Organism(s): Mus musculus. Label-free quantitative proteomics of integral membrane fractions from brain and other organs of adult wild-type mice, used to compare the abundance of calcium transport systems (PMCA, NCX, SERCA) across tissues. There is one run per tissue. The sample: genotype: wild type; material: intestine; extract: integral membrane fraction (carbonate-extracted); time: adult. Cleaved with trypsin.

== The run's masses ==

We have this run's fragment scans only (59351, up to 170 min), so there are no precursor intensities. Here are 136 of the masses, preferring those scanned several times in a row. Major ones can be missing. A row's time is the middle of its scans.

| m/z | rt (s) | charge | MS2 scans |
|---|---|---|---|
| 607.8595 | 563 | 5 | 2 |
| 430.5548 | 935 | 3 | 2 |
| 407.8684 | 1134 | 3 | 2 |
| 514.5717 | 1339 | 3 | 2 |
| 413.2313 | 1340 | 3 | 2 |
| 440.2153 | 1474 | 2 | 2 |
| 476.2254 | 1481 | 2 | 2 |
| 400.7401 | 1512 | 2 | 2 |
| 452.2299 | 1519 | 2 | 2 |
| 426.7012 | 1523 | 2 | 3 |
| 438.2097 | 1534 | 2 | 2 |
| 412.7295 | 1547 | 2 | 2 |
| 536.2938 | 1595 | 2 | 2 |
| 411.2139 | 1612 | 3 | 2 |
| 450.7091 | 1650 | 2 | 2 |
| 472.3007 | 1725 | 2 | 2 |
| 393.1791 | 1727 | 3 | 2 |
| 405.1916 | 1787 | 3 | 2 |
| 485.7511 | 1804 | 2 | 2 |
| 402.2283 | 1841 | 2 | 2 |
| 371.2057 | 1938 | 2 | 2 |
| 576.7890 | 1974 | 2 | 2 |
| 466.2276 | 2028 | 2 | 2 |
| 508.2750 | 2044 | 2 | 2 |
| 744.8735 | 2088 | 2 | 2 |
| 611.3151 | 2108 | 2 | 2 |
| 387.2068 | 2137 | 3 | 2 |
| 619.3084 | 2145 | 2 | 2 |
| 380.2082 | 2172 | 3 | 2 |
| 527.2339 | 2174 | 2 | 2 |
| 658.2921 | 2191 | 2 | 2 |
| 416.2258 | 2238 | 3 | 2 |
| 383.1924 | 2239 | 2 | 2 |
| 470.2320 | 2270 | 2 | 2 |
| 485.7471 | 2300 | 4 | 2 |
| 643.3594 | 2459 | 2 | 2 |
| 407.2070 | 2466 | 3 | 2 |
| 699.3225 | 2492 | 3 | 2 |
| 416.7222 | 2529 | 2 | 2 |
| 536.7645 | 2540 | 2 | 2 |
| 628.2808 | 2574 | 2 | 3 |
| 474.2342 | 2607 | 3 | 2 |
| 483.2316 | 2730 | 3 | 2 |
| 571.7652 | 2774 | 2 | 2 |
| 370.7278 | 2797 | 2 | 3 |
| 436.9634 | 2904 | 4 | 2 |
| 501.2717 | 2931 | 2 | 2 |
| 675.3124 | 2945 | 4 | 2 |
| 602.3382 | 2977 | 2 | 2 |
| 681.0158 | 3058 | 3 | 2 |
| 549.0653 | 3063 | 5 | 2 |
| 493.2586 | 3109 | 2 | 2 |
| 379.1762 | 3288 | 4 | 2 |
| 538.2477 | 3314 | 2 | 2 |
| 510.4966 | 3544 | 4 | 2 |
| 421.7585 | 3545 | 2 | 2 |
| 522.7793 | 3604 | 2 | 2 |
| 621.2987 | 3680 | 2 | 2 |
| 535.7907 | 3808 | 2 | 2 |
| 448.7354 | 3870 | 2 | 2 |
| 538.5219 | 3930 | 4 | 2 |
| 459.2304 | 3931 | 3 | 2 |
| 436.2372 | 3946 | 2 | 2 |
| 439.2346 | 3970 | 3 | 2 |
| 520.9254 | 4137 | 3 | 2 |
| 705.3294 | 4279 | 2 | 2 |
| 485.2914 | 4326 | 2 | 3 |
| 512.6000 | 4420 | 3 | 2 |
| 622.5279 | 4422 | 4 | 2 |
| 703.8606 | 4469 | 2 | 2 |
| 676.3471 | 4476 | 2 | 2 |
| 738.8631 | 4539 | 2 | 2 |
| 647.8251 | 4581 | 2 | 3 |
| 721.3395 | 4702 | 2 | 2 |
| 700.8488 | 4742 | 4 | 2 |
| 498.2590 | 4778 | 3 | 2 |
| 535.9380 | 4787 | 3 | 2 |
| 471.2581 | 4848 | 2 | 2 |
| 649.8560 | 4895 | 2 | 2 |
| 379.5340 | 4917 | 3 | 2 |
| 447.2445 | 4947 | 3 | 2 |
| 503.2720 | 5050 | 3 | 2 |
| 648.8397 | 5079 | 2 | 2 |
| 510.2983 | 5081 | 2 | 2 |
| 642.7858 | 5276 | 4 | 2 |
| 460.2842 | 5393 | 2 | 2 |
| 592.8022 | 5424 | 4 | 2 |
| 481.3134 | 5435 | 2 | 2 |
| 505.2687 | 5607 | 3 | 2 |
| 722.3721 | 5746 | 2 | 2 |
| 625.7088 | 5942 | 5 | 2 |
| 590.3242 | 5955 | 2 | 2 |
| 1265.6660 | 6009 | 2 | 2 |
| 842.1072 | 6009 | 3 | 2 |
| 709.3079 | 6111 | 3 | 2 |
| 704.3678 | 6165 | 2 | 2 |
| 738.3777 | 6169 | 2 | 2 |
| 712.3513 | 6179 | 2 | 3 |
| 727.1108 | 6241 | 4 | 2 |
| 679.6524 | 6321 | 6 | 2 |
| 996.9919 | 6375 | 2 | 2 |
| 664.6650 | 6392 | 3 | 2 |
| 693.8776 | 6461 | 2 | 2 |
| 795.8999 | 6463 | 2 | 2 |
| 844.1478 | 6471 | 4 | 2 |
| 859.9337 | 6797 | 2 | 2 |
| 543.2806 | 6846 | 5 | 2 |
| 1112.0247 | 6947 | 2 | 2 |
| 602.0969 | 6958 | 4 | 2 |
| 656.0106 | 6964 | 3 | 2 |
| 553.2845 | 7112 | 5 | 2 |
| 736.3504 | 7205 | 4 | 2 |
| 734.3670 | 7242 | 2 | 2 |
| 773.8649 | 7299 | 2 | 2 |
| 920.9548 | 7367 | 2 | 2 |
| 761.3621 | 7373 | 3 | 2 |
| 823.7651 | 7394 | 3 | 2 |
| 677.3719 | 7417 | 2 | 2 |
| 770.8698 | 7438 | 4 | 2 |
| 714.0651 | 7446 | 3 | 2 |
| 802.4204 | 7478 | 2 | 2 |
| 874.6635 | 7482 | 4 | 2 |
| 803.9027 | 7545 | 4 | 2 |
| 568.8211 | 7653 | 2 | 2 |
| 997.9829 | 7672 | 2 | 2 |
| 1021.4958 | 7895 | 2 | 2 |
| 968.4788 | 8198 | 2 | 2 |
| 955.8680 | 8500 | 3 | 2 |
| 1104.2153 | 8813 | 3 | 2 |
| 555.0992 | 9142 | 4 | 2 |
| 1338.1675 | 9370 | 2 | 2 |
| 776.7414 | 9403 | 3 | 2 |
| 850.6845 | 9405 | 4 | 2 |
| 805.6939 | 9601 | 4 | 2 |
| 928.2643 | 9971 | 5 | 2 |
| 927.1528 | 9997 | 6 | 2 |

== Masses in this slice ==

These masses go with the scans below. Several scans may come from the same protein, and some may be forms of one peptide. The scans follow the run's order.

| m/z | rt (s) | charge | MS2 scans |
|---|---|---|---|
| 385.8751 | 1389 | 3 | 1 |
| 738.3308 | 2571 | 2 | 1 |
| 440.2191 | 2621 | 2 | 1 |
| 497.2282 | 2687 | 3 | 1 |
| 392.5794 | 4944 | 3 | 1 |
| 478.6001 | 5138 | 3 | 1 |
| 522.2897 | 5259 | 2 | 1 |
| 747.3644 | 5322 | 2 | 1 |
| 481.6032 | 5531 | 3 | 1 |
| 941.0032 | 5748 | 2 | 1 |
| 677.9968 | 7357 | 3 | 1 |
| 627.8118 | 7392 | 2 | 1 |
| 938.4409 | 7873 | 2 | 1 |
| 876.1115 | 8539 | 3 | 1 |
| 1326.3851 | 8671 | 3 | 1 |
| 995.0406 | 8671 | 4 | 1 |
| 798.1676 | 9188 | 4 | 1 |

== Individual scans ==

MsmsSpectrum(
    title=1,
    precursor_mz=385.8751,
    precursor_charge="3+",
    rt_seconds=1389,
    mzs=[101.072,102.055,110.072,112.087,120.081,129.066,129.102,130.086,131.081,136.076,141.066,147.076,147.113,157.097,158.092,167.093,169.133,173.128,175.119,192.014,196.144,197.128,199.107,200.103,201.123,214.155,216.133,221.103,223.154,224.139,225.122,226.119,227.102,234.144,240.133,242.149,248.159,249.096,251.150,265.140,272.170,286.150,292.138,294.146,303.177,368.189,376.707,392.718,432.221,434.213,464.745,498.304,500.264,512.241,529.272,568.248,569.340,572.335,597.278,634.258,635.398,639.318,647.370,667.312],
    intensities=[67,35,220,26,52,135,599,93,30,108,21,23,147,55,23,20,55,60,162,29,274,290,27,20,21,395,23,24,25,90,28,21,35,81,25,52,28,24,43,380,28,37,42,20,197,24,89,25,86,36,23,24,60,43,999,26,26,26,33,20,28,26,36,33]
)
Potential peptides:
#1 GVASGHGSAVVSK [good]
Protein: RIKEN cDNA 2900026A02 gene (2900026A02Rik, A0A1B0GR85)
Assignments: 110.07 [imm H], 129.10 [a2], 130.09 [y1-NH3], 147.11 [y1], 157.10 [b2], 216.13 [y2-H2O], 234.14 [y2], 392.72 [y8^2+], 464.75 [y10^2+], 500.26 [y11^2+], 572.34 [y6-H2O], 647.37 [y7]

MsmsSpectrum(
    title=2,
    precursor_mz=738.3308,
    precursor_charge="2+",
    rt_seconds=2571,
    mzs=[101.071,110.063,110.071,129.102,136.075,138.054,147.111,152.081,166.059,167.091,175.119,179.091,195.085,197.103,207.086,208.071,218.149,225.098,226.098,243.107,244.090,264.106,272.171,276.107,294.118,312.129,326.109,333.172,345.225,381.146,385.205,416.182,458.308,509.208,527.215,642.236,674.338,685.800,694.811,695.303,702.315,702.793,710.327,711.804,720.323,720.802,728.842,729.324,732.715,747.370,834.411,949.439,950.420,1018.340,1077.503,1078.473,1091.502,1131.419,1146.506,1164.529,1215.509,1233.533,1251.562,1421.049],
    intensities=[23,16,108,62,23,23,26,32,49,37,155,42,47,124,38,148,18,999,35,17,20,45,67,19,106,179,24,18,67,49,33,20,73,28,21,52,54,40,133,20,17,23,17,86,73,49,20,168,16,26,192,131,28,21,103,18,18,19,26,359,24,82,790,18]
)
Potential peptides:
#1 SHSSQDSC(+57.02)ELGIR [firm]
Protein: ATP-binding cassette sub-family G member 8 (Abcg8, Q9DBM0)
Assignments: 101.07 [imm Q], 110.07 [imm H], 175.12 [y1], 197.10 [a2], 207.09 [b2-H2O], 225.10 [b2], 244.09 [internal QD], 294.12 [b3-H2O], 312.13 [b3], 345.23 [y3], 381.15 [b4-H2O], 458.31 [y4], 509.21 [b5-H2O], 527.22 [b5], 685.80 [y12-H2O^2+], 694.81 [y12^2+], 729.32 [p-H2O^2+], 747.37 [y6], 834.41 [y7], 949.44 [y8], 1018.34 [b9], 1077.50 [y9], 1131.42 [b10], 1146.51 [y10-H2O], 1164.53 [y10], 1233.53 [y11-H2O], 1251.56 [y11]

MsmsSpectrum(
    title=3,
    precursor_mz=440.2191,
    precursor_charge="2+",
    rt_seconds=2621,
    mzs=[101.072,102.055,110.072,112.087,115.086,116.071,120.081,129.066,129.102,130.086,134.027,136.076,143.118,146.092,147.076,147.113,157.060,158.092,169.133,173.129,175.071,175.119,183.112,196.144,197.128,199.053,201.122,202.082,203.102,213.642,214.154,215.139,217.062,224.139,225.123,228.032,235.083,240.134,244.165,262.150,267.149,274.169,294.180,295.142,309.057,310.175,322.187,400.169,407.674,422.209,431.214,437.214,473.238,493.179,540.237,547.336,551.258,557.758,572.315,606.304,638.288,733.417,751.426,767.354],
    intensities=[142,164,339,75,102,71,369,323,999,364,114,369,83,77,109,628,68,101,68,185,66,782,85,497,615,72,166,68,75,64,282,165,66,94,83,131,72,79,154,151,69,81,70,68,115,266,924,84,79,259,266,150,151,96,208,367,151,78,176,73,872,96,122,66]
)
Potential peptides:
#1 QISNDFR [firm]
Protein: ATP-binding cassette sub-family G member 8 (Abcg8, Q9DBM0)
Assignments: 101.07 [a1], 112.09 [imm R-NH3], 120.08 [imm F], 158.09 [y1-NH3], 175.12 [y1], 214.15 [a2], 224.14 [b2-H2O], 225.12 [b2-NH3], 322.19 [y2], 431.21 [p-H2O^2+], 437.21 [y3], 540.24 [b5-H2O], 551.26 [y4], 638.29 [y5]

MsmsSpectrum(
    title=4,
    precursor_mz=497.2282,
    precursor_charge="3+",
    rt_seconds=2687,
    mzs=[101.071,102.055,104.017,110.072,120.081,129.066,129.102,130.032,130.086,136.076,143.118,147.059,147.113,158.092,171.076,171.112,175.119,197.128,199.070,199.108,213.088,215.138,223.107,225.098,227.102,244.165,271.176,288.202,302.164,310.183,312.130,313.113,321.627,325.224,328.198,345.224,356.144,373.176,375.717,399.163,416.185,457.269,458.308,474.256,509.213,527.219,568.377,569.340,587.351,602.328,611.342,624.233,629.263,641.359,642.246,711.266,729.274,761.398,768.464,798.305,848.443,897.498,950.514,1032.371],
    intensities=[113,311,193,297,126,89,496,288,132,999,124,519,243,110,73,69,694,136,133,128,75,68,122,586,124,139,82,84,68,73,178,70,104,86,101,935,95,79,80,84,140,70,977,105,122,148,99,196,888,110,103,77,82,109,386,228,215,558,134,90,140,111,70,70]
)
Against scan 2, this peptide measures about 14.02 Da heavier. The peaks in common include scan 2's b2, b3, b5, y1, y3 and y4. Shifted by that mass: scan 2's b9 to 1032.37, y6 to 761.40.
Potential peptides:
#1 SHSSQDSC(+71.04)ELGIR [good]
Protein: ATP-binding cassette sub-family G member 8 (Abcg8, Q9DBM0)
Assignments: 101.07 [imm Q], 102.06 [imm E], 110.07 [imm H], 143.12 [internal LG-CO], 158.09 [y1-NH3], 171.11 [internal LG], 175.12 [y1], 225.10 [b2], 271.18 [y2-NH3], 288.20 [y2], 312.13 [b3], 313.11 [b6-NH3^2+], 321.63 [b6^2+], 328.20 [y3-NH3], 345.22 [y3], 399.16 [b4], 458.31 [y4], 509.21 [b5-H2O], 527.22 [b5], 569.34 [y5-H2O], 587.35 [y5], 624.23 [b6-H2O], 642.25 [b6], 711.27 [b7-H2O], 729.27 [b7], 761.40 [y6], 1032.37 [b9]

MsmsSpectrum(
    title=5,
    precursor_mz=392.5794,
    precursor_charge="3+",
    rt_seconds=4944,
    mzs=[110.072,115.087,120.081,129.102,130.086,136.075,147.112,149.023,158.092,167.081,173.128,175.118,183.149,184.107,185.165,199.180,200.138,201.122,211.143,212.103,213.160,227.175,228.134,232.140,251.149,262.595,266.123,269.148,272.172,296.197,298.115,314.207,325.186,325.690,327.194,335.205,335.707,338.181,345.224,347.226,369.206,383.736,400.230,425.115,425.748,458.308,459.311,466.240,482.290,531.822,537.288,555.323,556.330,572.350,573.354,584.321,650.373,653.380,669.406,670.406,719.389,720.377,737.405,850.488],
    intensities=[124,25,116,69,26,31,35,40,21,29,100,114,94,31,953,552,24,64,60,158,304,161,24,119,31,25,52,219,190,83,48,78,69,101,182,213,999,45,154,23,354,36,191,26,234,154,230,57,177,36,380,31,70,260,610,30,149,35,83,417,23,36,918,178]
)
Potential peptides:
#1 LVLISLHQPR [firm]
Protein: ATP-binding cassette sub-family G member 8 (Abcg8, Q9DBM0)
Assignments: 110.07 [imm H], 158.09 [y1-NH3], 173.13 [internal IS-CO], 175.12 [y1], 185.17 [a2], 199.18 [internal LI-CO], 201.12 [internal IS], 213.16 [b2], 227.18 [internal LI], 251.15 [internal LH], 266.12 [internal HQ], 269.15 [y4^2+], 272.17 [y2], 296.20 [internal LIS-H2O], 314.21 [internal LIS], 325.69 [y5^2+], 338.18 [internal SLH], 369.21 [y6^2+], 400.23 [y3], 425.75 [y7^2+], 466.24 [internal SLHQ], 482.29 [y8^2+], 531.82 [y9^2+], 537.29 [y4], 650.37 [y5], 719.39 [y6-H2O], 720.38 [y6-NH3], 737.41 [y6], 850.49 [y7]
Probably mixed in: LPNLLGR (2+), giving 211.14 [b2], 232.14 [y2], 325.19 [b3], 345.22 [y3], 458.31 [y4], 572.35 [y5], 669.41 [y6]

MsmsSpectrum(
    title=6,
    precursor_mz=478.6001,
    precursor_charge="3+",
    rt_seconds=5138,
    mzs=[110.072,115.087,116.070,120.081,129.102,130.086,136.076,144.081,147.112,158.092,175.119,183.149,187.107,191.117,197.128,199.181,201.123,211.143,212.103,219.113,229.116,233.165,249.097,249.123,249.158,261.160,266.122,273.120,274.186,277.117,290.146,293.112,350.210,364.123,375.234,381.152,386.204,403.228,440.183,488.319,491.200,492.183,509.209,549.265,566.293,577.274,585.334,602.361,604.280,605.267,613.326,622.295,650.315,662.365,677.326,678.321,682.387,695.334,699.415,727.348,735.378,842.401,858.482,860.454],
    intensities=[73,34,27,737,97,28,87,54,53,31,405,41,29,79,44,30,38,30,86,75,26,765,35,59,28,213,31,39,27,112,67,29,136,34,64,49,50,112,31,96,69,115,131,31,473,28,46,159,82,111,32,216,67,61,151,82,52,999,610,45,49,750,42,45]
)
Potential peptides:
#1 QHDQLLPNLTVR [firm]
Protein: ATP-binding cassette sub-family G member 8 (Abcg8, Q9DBM0)
Assignments: 110.07 [imm H], 158.09 [y1-NH3], 175.12 [y1], 249.10 [b2-NH3], 266.12 [b2], 274.19 [y2], 350.21 [y6^2+], 364.12 [b3-NH3], 375.23 [y3], 381.15 [b3], 488.32 [y4], 491.20 [b4-H2O], 492.18 [b4-NH3], 509.21 [b4], 585.33 [y5-NH3], 602.36 [y5], 604.28 [b5-H2O], 605.27 [b5-NH3], 622.30 [b5], 682.39 [y6-NH3], 699.42 [y6], 735.38 [b6]

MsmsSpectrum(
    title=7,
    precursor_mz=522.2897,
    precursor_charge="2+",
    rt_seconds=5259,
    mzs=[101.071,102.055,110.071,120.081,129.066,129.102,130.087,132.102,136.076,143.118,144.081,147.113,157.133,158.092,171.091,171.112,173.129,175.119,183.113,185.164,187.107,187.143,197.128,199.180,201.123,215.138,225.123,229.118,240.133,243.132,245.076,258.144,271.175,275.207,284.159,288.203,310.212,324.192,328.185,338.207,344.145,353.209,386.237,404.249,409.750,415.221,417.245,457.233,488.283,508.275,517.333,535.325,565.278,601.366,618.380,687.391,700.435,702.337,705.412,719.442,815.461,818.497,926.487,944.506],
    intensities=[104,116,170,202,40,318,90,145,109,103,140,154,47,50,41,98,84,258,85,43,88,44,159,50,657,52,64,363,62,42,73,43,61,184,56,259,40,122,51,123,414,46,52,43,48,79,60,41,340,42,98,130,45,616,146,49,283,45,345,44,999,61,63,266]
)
Potential peptides:
#1 VEDVIAELR [firm]
Protein: ATP-binding cassette sub-family G member 8 (Abcg8, Q9DBM0)
Assignments: 102.06 [imm E], 158.09 [y1-NH3], 175.12 [y1], 201.12 [a2], 215.14 [internal EL-CO], 225.12 [internal EL-H2O], 229.12 [b2], 243.13 [internal EL], 245.08 [internal ED], 271.18 [y2-NH3], 288.20 [y2], 328.19 [internal DVI], 344.15 [b3], 417.25 [y3], 457.23 [internal EDVI], 488.28 [y4], 601.37 [y5], 700.44 [y6], 815.46 [y7], 926.49 [y8-H2O], 944.51 [y8]

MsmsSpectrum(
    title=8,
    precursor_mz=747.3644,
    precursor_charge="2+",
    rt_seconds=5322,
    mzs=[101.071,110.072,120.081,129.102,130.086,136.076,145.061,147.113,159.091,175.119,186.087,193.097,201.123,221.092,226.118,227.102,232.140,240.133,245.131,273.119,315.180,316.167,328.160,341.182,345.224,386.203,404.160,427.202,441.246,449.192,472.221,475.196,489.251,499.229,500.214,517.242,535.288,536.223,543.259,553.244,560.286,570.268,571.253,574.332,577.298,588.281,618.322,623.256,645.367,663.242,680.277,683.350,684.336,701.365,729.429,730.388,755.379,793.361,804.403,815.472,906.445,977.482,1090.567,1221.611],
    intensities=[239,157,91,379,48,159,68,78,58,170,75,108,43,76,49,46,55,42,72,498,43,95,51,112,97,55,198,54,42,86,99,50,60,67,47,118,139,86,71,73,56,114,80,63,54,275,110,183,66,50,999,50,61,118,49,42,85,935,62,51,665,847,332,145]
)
Potential peptides:
#1 SGQMLAIIGSSGC(+57.02)GR [firm]
Protein: ATP-binding cassette sub-family G member 8 (Abcg8, Q9DBM0)
Assignments: 101.07 [imm Q], 145.06 [b2], 175.12 [y1], 186.09 [internal GQ], 232.14 [y2], 245.13 [internal ML], 273.12 [b3], 316.17 [internal MLA], 404.16 [b4], 449.19 [y4], 489.25 [a5], 499.23 [b5-H2O], 500.21 [b5-NH3], 517.24 [b5], 536.22 [y5], 560.29 [a6], 570.27 [b6-H2O], 571.25 [b6-NH3], 588.28 [b6], 623.26 [y6], 680.28 [y7], 683.35 [b7-H2O], 684.34 [b7-NH3], 701.37 [b7], 793.36 [y8], 906.45 [y9], 977.48 [y10], 1090.57 [y11], 1221.61 [y12]

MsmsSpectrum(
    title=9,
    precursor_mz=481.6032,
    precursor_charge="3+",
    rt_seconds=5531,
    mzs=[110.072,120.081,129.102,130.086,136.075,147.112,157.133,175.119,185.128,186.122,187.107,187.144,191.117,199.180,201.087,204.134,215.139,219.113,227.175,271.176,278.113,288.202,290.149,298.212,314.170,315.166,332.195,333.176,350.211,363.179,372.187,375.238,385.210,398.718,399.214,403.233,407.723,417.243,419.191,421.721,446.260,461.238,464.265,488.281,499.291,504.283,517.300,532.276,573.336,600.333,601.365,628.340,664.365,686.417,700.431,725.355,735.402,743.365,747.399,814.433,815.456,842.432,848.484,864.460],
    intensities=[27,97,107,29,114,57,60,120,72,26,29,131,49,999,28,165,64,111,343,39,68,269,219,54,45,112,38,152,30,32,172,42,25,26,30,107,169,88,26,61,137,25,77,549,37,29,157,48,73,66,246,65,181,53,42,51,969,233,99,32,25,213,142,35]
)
Relative to scan 7, the neutral mass is about 399.22 Da heavier. Shared peaks include scan 7's y1, y2, y3, y4, y5, y6 and y7. Shifted by that mass: scan 7's b2 to 628.34 (b5 here), b3 to 743.37 (b6 here).
Potential peptides:
#1 DKRVEDVIAELR [firm]
Protein: ATP-binding cassette sub-family G member 8 (Abcg8, Q9DBM0)
Assignments: 175.12 [y1], 271.18 [y2-NH3], 288.20 [y2], 314.17 [internal IAE], 363.18 [b6-H2O^2+], 372.19 [b6^2+], 417.24 [y3], 421.72 [b7^2+], 488.28 [y4], 499.29 [b4], 600.33 [y10^2+], 601.37 [y5], 628.34 [b5], 700.43 [y6], 725.36 [b6-H2O], 743.37 [b6], 814.43 [a7], 815.46 [y7], 842.43 [b7]
Probably mixed in: IIAFALEGK (2+), giving 147.11 [y1], 204.13 [y2], 227.18 [b2], 298.21 [b3], 333.18 [y3], 446.26 [y4], 517.30 [y5], 664.37 [y6], 735.40 [y7], 848.48 [y8]

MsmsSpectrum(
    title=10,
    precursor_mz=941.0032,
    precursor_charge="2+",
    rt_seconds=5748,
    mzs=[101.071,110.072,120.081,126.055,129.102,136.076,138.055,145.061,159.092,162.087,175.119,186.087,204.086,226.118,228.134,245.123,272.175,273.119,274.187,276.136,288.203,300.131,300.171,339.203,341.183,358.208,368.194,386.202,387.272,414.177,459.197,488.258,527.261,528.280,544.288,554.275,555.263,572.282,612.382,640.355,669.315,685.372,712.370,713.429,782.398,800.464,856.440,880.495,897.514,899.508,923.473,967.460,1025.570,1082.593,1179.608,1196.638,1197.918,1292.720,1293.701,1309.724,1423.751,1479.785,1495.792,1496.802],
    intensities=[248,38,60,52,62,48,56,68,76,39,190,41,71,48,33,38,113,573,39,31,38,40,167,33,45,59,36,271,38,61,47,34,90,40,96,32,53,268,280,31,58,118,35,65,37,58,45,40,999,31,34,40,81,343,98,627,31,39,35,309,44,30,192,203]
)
Potential peptides:
#1 SGQIWINGQPSTPQLVR [firm]
Protein: ATP-binding cassette sub-family G member 8 (Abcg8, Q9DBM0)
Assignments: 101.07 [imm Q], 145.06 [b2], 159.09 [imm W], 175.12 [y1], 186.09 [internal GQ], 226.12 [internal QP], 228.13 [internal IN], 245.12 [a3], 272.18 [internal IW-CO], 273.12 [b3], 274.19 [y2], 300.13 [internal NGQ], 300.17 [internal IW], 339.20 [internal PQL], 358.21 [a4], 368.19 [b4-H2O], 386.20 [b4], 387.27 [y3], 544.29 [a5], 554.28 [b5-H2O], 572.28 [b5], 612.38 [y5], 685.37 [b6], 713.43 [y6], 800.46 [y7], 880.50 [y8-NH3], 897.51 [y8], 967.46 [b9-NH3], 1025.57 [y9], 1082.59 [y10], 1179.61 [y11-NH3], 1196.64 [y11], 1309.72 [y12], 1495.79 [y13], 1496.80 [y13 isotope]

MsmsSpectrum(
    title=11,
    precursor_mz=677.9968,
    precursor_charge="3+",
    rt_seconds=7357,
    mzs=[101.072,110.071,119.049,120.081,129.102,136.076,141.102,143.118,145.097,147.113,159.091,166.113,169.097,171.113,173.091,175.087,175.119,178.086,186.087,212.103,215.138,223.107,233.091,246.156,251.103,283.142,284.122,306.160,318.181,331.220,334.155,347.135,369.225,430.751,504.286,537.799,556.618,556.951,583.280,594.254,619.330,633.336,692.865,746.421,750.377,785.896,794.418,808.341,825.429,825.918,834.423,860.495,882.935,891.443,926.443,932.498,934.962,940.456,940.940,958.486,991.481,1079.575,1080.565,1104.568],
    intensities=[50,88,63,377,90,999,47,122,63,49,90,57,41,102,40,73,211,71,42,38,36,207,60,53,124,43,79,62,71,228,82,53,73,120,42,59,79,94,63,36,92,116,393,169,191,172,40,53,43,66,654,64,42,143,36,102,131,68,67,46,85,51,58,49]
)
Potential peptides:
#1 YSNPADFYVDLTSIDRR [firm]
Protein: ATP-binding cassette sub-family G member 8 (Abcg8, Q9DBM0)
Assignments: 120.08 [imm F], 136.08 [imm Y], 141.10 [internal PA-CO], 166.11 [y2^2+], 169.10 [internal PA], 175.12 [y1], 212.10 [internal NP], 215.14 [internal LT], 223.11 [a2], 233.09 [b2-H2O], 251.10 [b2], 283.14 [internal NPA], 284.12 [internal PAD], 331.22 [y2], 347.14 [b3-H2O], 430.75 [y7^2+], 537.80 [y9^2+], 556.62 [y14^3+], 556.95 [y14^3+ isotope], 594.25 [internal PADFY], 619.33 [y10^2+], 692.87 [y11^2+], 750.38 [y12^2+], 785.90 [y13^2+], 834.42 [y14^2+], 860.50 [y7], 882.94 [y15-NH3^2+], 891.44 [y15^2+], 926.44 [y16-NH3^2+], 934.96 [y16^2+], 958.49 [y8-NH3]

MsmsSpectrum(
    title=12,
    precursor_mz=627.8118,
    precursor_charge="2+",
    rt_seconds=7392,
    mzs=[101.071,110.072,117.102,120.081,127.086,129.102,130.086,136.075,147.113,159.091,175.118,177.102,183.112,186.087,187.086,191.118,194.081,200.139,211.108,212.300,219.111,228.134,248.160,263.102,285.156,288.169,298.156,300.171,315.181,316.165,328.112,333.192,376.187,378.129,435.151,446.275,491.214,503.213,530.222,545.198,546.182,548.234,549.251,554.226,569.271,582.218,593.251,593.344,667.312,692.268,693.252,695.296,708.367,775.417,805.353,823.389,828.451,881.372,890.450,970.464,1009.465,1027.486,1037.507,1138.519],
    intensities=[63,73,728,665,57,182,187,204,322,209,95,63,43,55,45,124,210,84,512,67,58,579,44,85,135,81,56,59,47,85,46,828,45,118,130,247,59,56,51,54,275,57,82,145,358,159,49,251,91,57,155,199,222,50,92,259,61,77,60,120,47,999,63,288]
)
Potential peptides:
#1 VQGFDDFLWK [firm]
Protein: ATP-binding cassette sub-family G member 8 (Abcg8, Q9DBM0)
Assignments: 101.07 [imm Q], 120.08 [imm F], 129.10 [y1-H2O], 130.09 [y1-NH3], 147.11 [y1], 159.09 [imm W], 186.09 [internal QG], 200.14 [a2], 211.11 [b2-NH3], 228.13 [b2], 263.10 [internal FD], 285.16 [b3], 300.17 [internal LW], 315.18 [y2-H2O], 316.17 [y2-NH3], 333.19 [y2], 376.19 [internal DFL], 378.13 [internal FDD], 435.15 [internal GFDD], 446.28 [y3], 491.21 [internal DDFL], 530.22 [b5-NH3], 569.27 [y9-H2O^2+], 593.34 [y4], 708.37 [y5], 823.39 [y6], 970.46 [y7], 1027.49 [y8], 1138.52 [y9-NH3]

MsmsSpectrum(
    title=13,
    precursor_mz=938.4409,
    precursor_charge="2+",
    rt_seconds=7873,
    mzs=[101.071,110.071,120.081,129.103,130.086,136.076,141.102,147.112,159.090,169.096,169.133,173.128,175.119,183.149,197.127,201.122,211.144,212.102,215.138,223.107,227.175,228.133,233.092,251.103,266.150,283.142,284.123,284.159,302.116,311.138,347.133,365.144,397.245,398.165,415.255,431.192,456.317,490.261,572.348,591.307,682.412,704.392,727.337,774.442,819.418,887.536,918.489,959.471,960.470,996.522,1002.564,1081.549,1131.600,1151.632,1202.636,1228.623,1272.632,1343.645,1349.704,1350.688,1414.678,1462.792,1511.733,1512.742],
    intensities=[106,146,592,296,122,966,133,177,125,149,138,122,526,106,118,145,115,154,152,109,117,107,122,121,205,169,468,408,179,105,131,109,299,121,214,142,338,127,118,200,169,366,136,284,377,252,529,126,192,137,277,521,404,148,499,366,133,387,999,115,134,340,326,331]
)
Against scan 11, the neutral mass is about 156.10 Da lighter. Shared peaks include scan 11's b2 and y1. Moved by the same mass: scan 11's y7 to 704.39 (y6 here).
Potential peptides:
#1 YSNPADFYVDLTSIDR [firm]
Protein: ATP-binding cassette sub-family G member 8 (Abcg8, Q9DBM0)
Assignments: 120.08 [imm F], 136.08 [imm Y], 175.12 [y1], 223.11 [a2], 233.09 [b2-H2O], 251.10 [b2], 283.14 [internal NPA], 284.12 [internal PAD], 347.13 [b3-H2O], 365.14 [b3], 398.17 [internal NPAD], 415.26 [internal LTSI], 431.19 [internal PADF], 490.26 [y4], 591.31 [y5], 704.39 [y6], 819.42 [y7], 918.49 [y8], 1081.55 [y9], 1228.62 [y10], 1343.65 [y11], 1414.68 [y12], 1511.73 [y13], 1512.74 [y13 isotope]

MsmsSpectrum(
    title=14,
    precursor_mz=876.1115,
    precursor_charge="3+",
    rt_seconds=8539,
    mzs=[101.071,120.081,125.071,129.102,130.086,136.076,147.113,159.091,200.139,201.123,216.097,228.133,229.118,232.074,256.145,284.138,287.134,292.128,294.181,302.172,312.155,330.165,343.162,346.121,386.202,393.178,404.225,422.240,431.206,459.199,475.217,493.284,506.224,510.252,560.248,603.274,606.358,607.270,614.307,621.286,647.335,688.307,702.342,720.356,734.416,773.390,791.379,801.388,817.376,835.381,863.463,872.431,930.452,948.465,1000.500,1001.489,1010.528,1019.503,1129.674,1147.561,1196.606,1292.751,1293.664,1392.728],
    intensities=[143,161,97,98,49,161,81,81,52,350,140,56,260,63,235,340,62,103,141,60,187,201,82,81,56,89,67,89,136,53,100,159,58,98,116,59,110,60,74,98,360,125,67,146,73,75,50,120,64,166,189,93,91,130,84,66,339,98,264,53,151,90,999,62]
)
Potential peptides:
#1 DLTYQVDIASQVPWFEQLAQFK [firm]
Protein: ATP-binding cassette sub-family G member 8 (Abcg8, Q9DBM0)
Assignments: 101.07 [imm Q], 120.08 [imm F], 129.10 [y1-H2O], 130.09 [y1-NH3], 136.08 [imm Y], 147.11 [y1], 159.09 [imm W], 200.14 [internal QV-CO], 201.12 [a2], 216.10 [internal SQ], 228.13 [internal QV], 229.12 [b2], 256.15 [internal PW-CO], 284.14 [internal PW], 287.13 [internal ASQ], 292.13 [internal YQ], 294.18 [y2], 302.17 [a3], 312.16 [b3-H2O], 330.17 [b3], 343.16 [internal QVD], 386.20 [internal ASQV], 393.18 [internal TYQ], 404.23 [y3-H2O], 422.24 [y3], 431.21 [internal PWF], 475.22 [b4-H2O], 506.22 [internal YQVD], 560.25 [internal PWFE], 603.27 [b5-H2O], 606.36 [y5], 621.29 [b5], 647.34 [y10^2+], 688.31 [internal PWFEQ], 702.34 [b6-H2O], 720.36 [b6], 734.42 [y6], 801.39 [internal PWFEQL], 817.38 [b7-H2O], 835.38 [b7], 863.46 [y7], 930.45 [b8-H2O], 948.47 [b8], 1001.49 [b9-H2O], 1010.53 [y8], 1019.50 [b9], 1196.61 [y9], 1293.66 [y10], 1392.73 [y11]

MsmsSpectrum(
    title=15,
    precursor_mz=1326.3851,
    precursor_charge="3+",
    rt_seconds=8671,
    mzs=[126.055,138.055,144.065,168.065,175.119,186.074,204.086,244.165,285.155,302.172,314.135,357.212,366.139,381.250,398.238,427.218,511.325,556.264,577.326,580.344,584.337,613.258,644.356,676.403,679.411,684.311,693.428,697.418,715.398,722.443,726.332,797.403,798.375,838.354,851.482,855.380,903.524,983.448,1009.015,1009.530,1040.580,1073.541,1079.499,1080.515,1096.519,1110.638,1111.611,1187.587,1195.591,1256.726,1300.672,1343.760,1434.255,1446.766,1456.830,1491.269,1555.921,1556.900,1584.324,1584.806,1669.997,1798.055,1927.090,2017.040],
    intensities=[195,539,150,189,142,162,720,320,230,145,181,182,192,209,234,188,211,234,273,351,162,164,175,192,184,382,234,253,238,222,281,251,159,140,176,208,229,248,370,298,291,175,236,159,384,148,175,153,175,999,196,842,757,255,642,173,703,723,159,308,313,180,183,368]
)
Potential peptides:
#1 VSIGVQLLWNPGILILDEPTSGLDSFTAHNLVTTLSR [good]
Protein: ATP-binding cassette sub-family G member 8 (Abcg8, Q9DBM0)
Assignments: 175.12 [y1], 285.16 [internal GVQ], 302.17 [internal VTT], 357.21 [b4], 381.25 [internal PGIL], 398.24 [internal IGVQ], 577.33 [y5], 584.34 [b6], 676.40 [y6], 679.41 [b7-H2O], 697.42 [b7], 903.52 [y8], 1009.02 [y19^2+], 1040.58 [y9], 1073.54 [y20^2+], 1110.64 [b10], 1111.61 [y10], 1187.59 [y22^2+], 1300.67 [y24^2+], 1434.26 [y27^2+], 1446.77 [y13], 1491.27 [y28^2+], 1584.32 [y29^2+], 2017.04 [y19]

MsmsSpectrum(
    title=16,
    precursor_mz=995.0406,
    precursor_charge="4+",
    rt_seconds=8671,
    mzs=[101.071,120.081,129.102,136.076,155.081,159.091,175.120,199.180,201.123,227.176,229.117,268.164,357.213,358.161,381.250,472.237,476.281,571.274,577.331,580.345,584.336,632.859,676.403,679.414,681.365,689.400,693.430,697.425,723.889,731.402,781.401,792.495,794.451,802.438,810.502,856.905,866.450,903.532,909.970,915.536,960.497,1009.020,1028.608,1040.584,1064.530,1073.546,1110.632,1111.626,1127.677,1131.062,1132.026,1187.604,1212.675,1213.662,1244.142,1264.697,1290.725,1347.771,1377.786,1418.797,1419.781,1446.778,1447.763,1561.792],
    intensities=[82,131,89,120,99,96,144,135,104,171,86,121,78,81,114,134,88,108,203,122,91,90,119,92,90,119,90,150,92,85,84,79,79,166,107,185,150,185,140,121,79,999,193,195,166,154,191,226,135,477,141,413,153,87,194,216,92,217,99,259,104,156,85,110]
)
The same neutral mass as scan 15, in a different charge state and at about the same time. The peaks in common include that scan's y6, y8, y9, y10, y13, y19^2+, y20^2+ and y22^2+.
Potential peptides:
#1 VSIGVQLLWNPGILILDEPTSGLDSFTAHNLVTTLSR [firm]
Protein: ATP-binding cassette sub-family G member 8 (Abcg8, Q9DBM0)
Assignments: 101.07 [imm Q], 120.08 [imm F], 155.08 [internal PG], 159.09 [imm W], 175.12 [y1], 199.18 [internal LL-CO], 201.12 [internal SI], 227.18 [internal LL], 229.12 [internal LD], 268.16 [internal PGI], 357.21 [b4], 358.16 [internal LDE], 381.25 [internal PGIL], 476.28 [y4], 571.27 [internal PTSGLD], 577.33 [y5], 584.34 [b6], 676.40 [y6], 679.41 [b7-H2O], 697.43 [b7], 723.89 [y13^2+], 781.40 [y14^2+], 792.50 [b8-H2O], 810.50 [b8], 866.45 [y16^2+], 903.53 [y8], 909.97 [y17^2+], 960.50 [y18^2+], 1009.02 [y19^2+], 1040.58 [y9], 1064.53 [y20-H2O^2+], 1073.55 [y20^2+], 1110.63 [b10], 1111.63 [y10], 1131.06 [y21^2+], 1187.60 [y22^2+], 1212.68 [y11], 1244.14 [y23^2+], 1264.70 [b12], 1377.79 [b13], 1446.78 [y13], 1561.79 [y14]

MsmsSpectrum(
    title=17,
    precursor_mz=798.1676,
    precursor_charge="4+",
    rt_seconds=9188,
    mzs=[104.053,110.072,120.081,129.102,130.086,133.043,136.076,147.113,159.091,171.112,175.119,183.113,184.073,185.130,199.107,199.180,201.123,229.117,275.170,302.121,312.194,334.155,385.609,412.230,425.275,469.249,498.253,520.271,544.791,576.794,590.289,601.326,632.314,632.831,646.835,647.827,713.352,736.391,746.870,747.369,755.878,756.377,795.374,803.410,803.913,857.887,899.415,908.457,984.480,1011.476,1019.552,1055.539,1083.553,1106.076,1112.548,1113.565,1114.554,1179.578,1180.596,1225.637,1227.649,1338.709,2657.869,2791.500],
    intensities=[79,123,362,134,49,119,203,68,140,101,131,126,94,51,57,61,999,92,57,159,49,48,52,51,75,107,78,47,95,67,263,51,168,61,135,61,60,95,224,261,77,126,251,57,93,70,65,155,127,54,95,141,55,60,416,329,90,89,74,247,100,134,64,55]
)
Potential peptides:
#1 DLPTLLIHGSEAC(+57.02)LMSLIIGFLYYGHGAK [good]
Protein: ATP-binding cassette sub-family G member 8 (Abcg8, Q9DBM0)
Assignments: 104.05 [imm M], 110.07 [imm H], 120.08 [imm F], 129.10 [y1-H2O], 130.09 [y1-NH3], 133.04 [imm C(cam)], 136.08 [imm Y], 147.11 [y1], 171.11 [internal IG], 199.11 [internal PT], 201.12 [a2], 229.12 [b2], 275.17 [y3], 412.23 [y4], 425.28 [internal LPTL], 469.25 [y5], 632.31 [y6], 795.37 [y7], 908.46 [y8], 1055.54 [y9], 1112.55 [y10], 1225.64 [y11], 1338.71 [y12]

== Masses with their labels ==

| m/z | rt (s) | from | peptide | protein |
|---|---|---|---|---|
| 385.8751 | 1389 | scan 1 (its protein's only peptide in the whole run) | GVASGHGSAVVSK | RIKEN cDNA 2900026A02 gene (A0A1B0GR85) (rests on one peptide) |
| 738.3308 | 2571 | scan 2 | SHSSQDSC(+57.02)ELGIR | Abcg8 |
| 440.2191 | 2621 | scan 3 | QISNDFR | Abcg8 |
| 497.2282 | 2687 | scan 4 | SHSSQDSC(+71.04)ELGIR | Abcg8 |
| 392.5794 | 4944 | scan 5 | LVLISLHQPR | Abcg8 |
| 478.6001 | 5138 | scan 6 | QHDQLLPNLTVR | Abcg8 |
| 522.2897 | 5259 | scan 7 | VEDVIAELR | Abcg8 |
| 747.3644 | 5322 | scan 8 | SGQMLAIIGSSGC(+57.02)GR | Abcg8 |
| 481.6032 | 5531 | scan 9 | DKRVEDVIAELR | Abcg8 |
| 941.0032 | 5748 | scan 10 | SGQIWINGQPSTPQLVR | Abcg8 |
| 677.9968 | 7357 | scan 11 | YSNPADFYVDLTSIDRR | Abcg8 |
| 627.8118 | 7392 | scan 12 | VQGFDDFLWK | Abcg8 |
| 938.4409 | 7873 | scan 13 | YSNPADFYVDLTSIDR | Abcg8 |
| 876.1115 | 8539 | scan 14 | DLTYQVDIASQVPWFEQLAQFK | Abcg8 |
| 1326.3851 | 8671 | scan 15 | VSIGVQLLWNPGILILDEPTSGLDSFTAHNLVTTLSR | Abcg8 |
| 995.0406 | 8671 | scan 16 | VSIGVQLLWNPGILILDEPTSGLDSFTAHNLVTTLSR | Abcg8 |
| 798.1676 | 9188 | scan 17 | DLPTLLIHGSEAC(+57.02)LMSLIIGFLYYGHGAK | Abcg8 |

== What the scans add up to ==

- Scans 2, 3, 4, 5, 6, 7, 8, 9, 10, 11, 12, 13, 14, 15, 16 and 17: 14 peptides of ATP-binding cassette sub-family G member 8 (Abcg8, Q9DBM0). These scans cover residues 52-73, 78-90, 98-112, 130-146, 154-165, 186-197, 222-258, 265-274, 315-331, 354-363 and 406-441 of its 673 residues.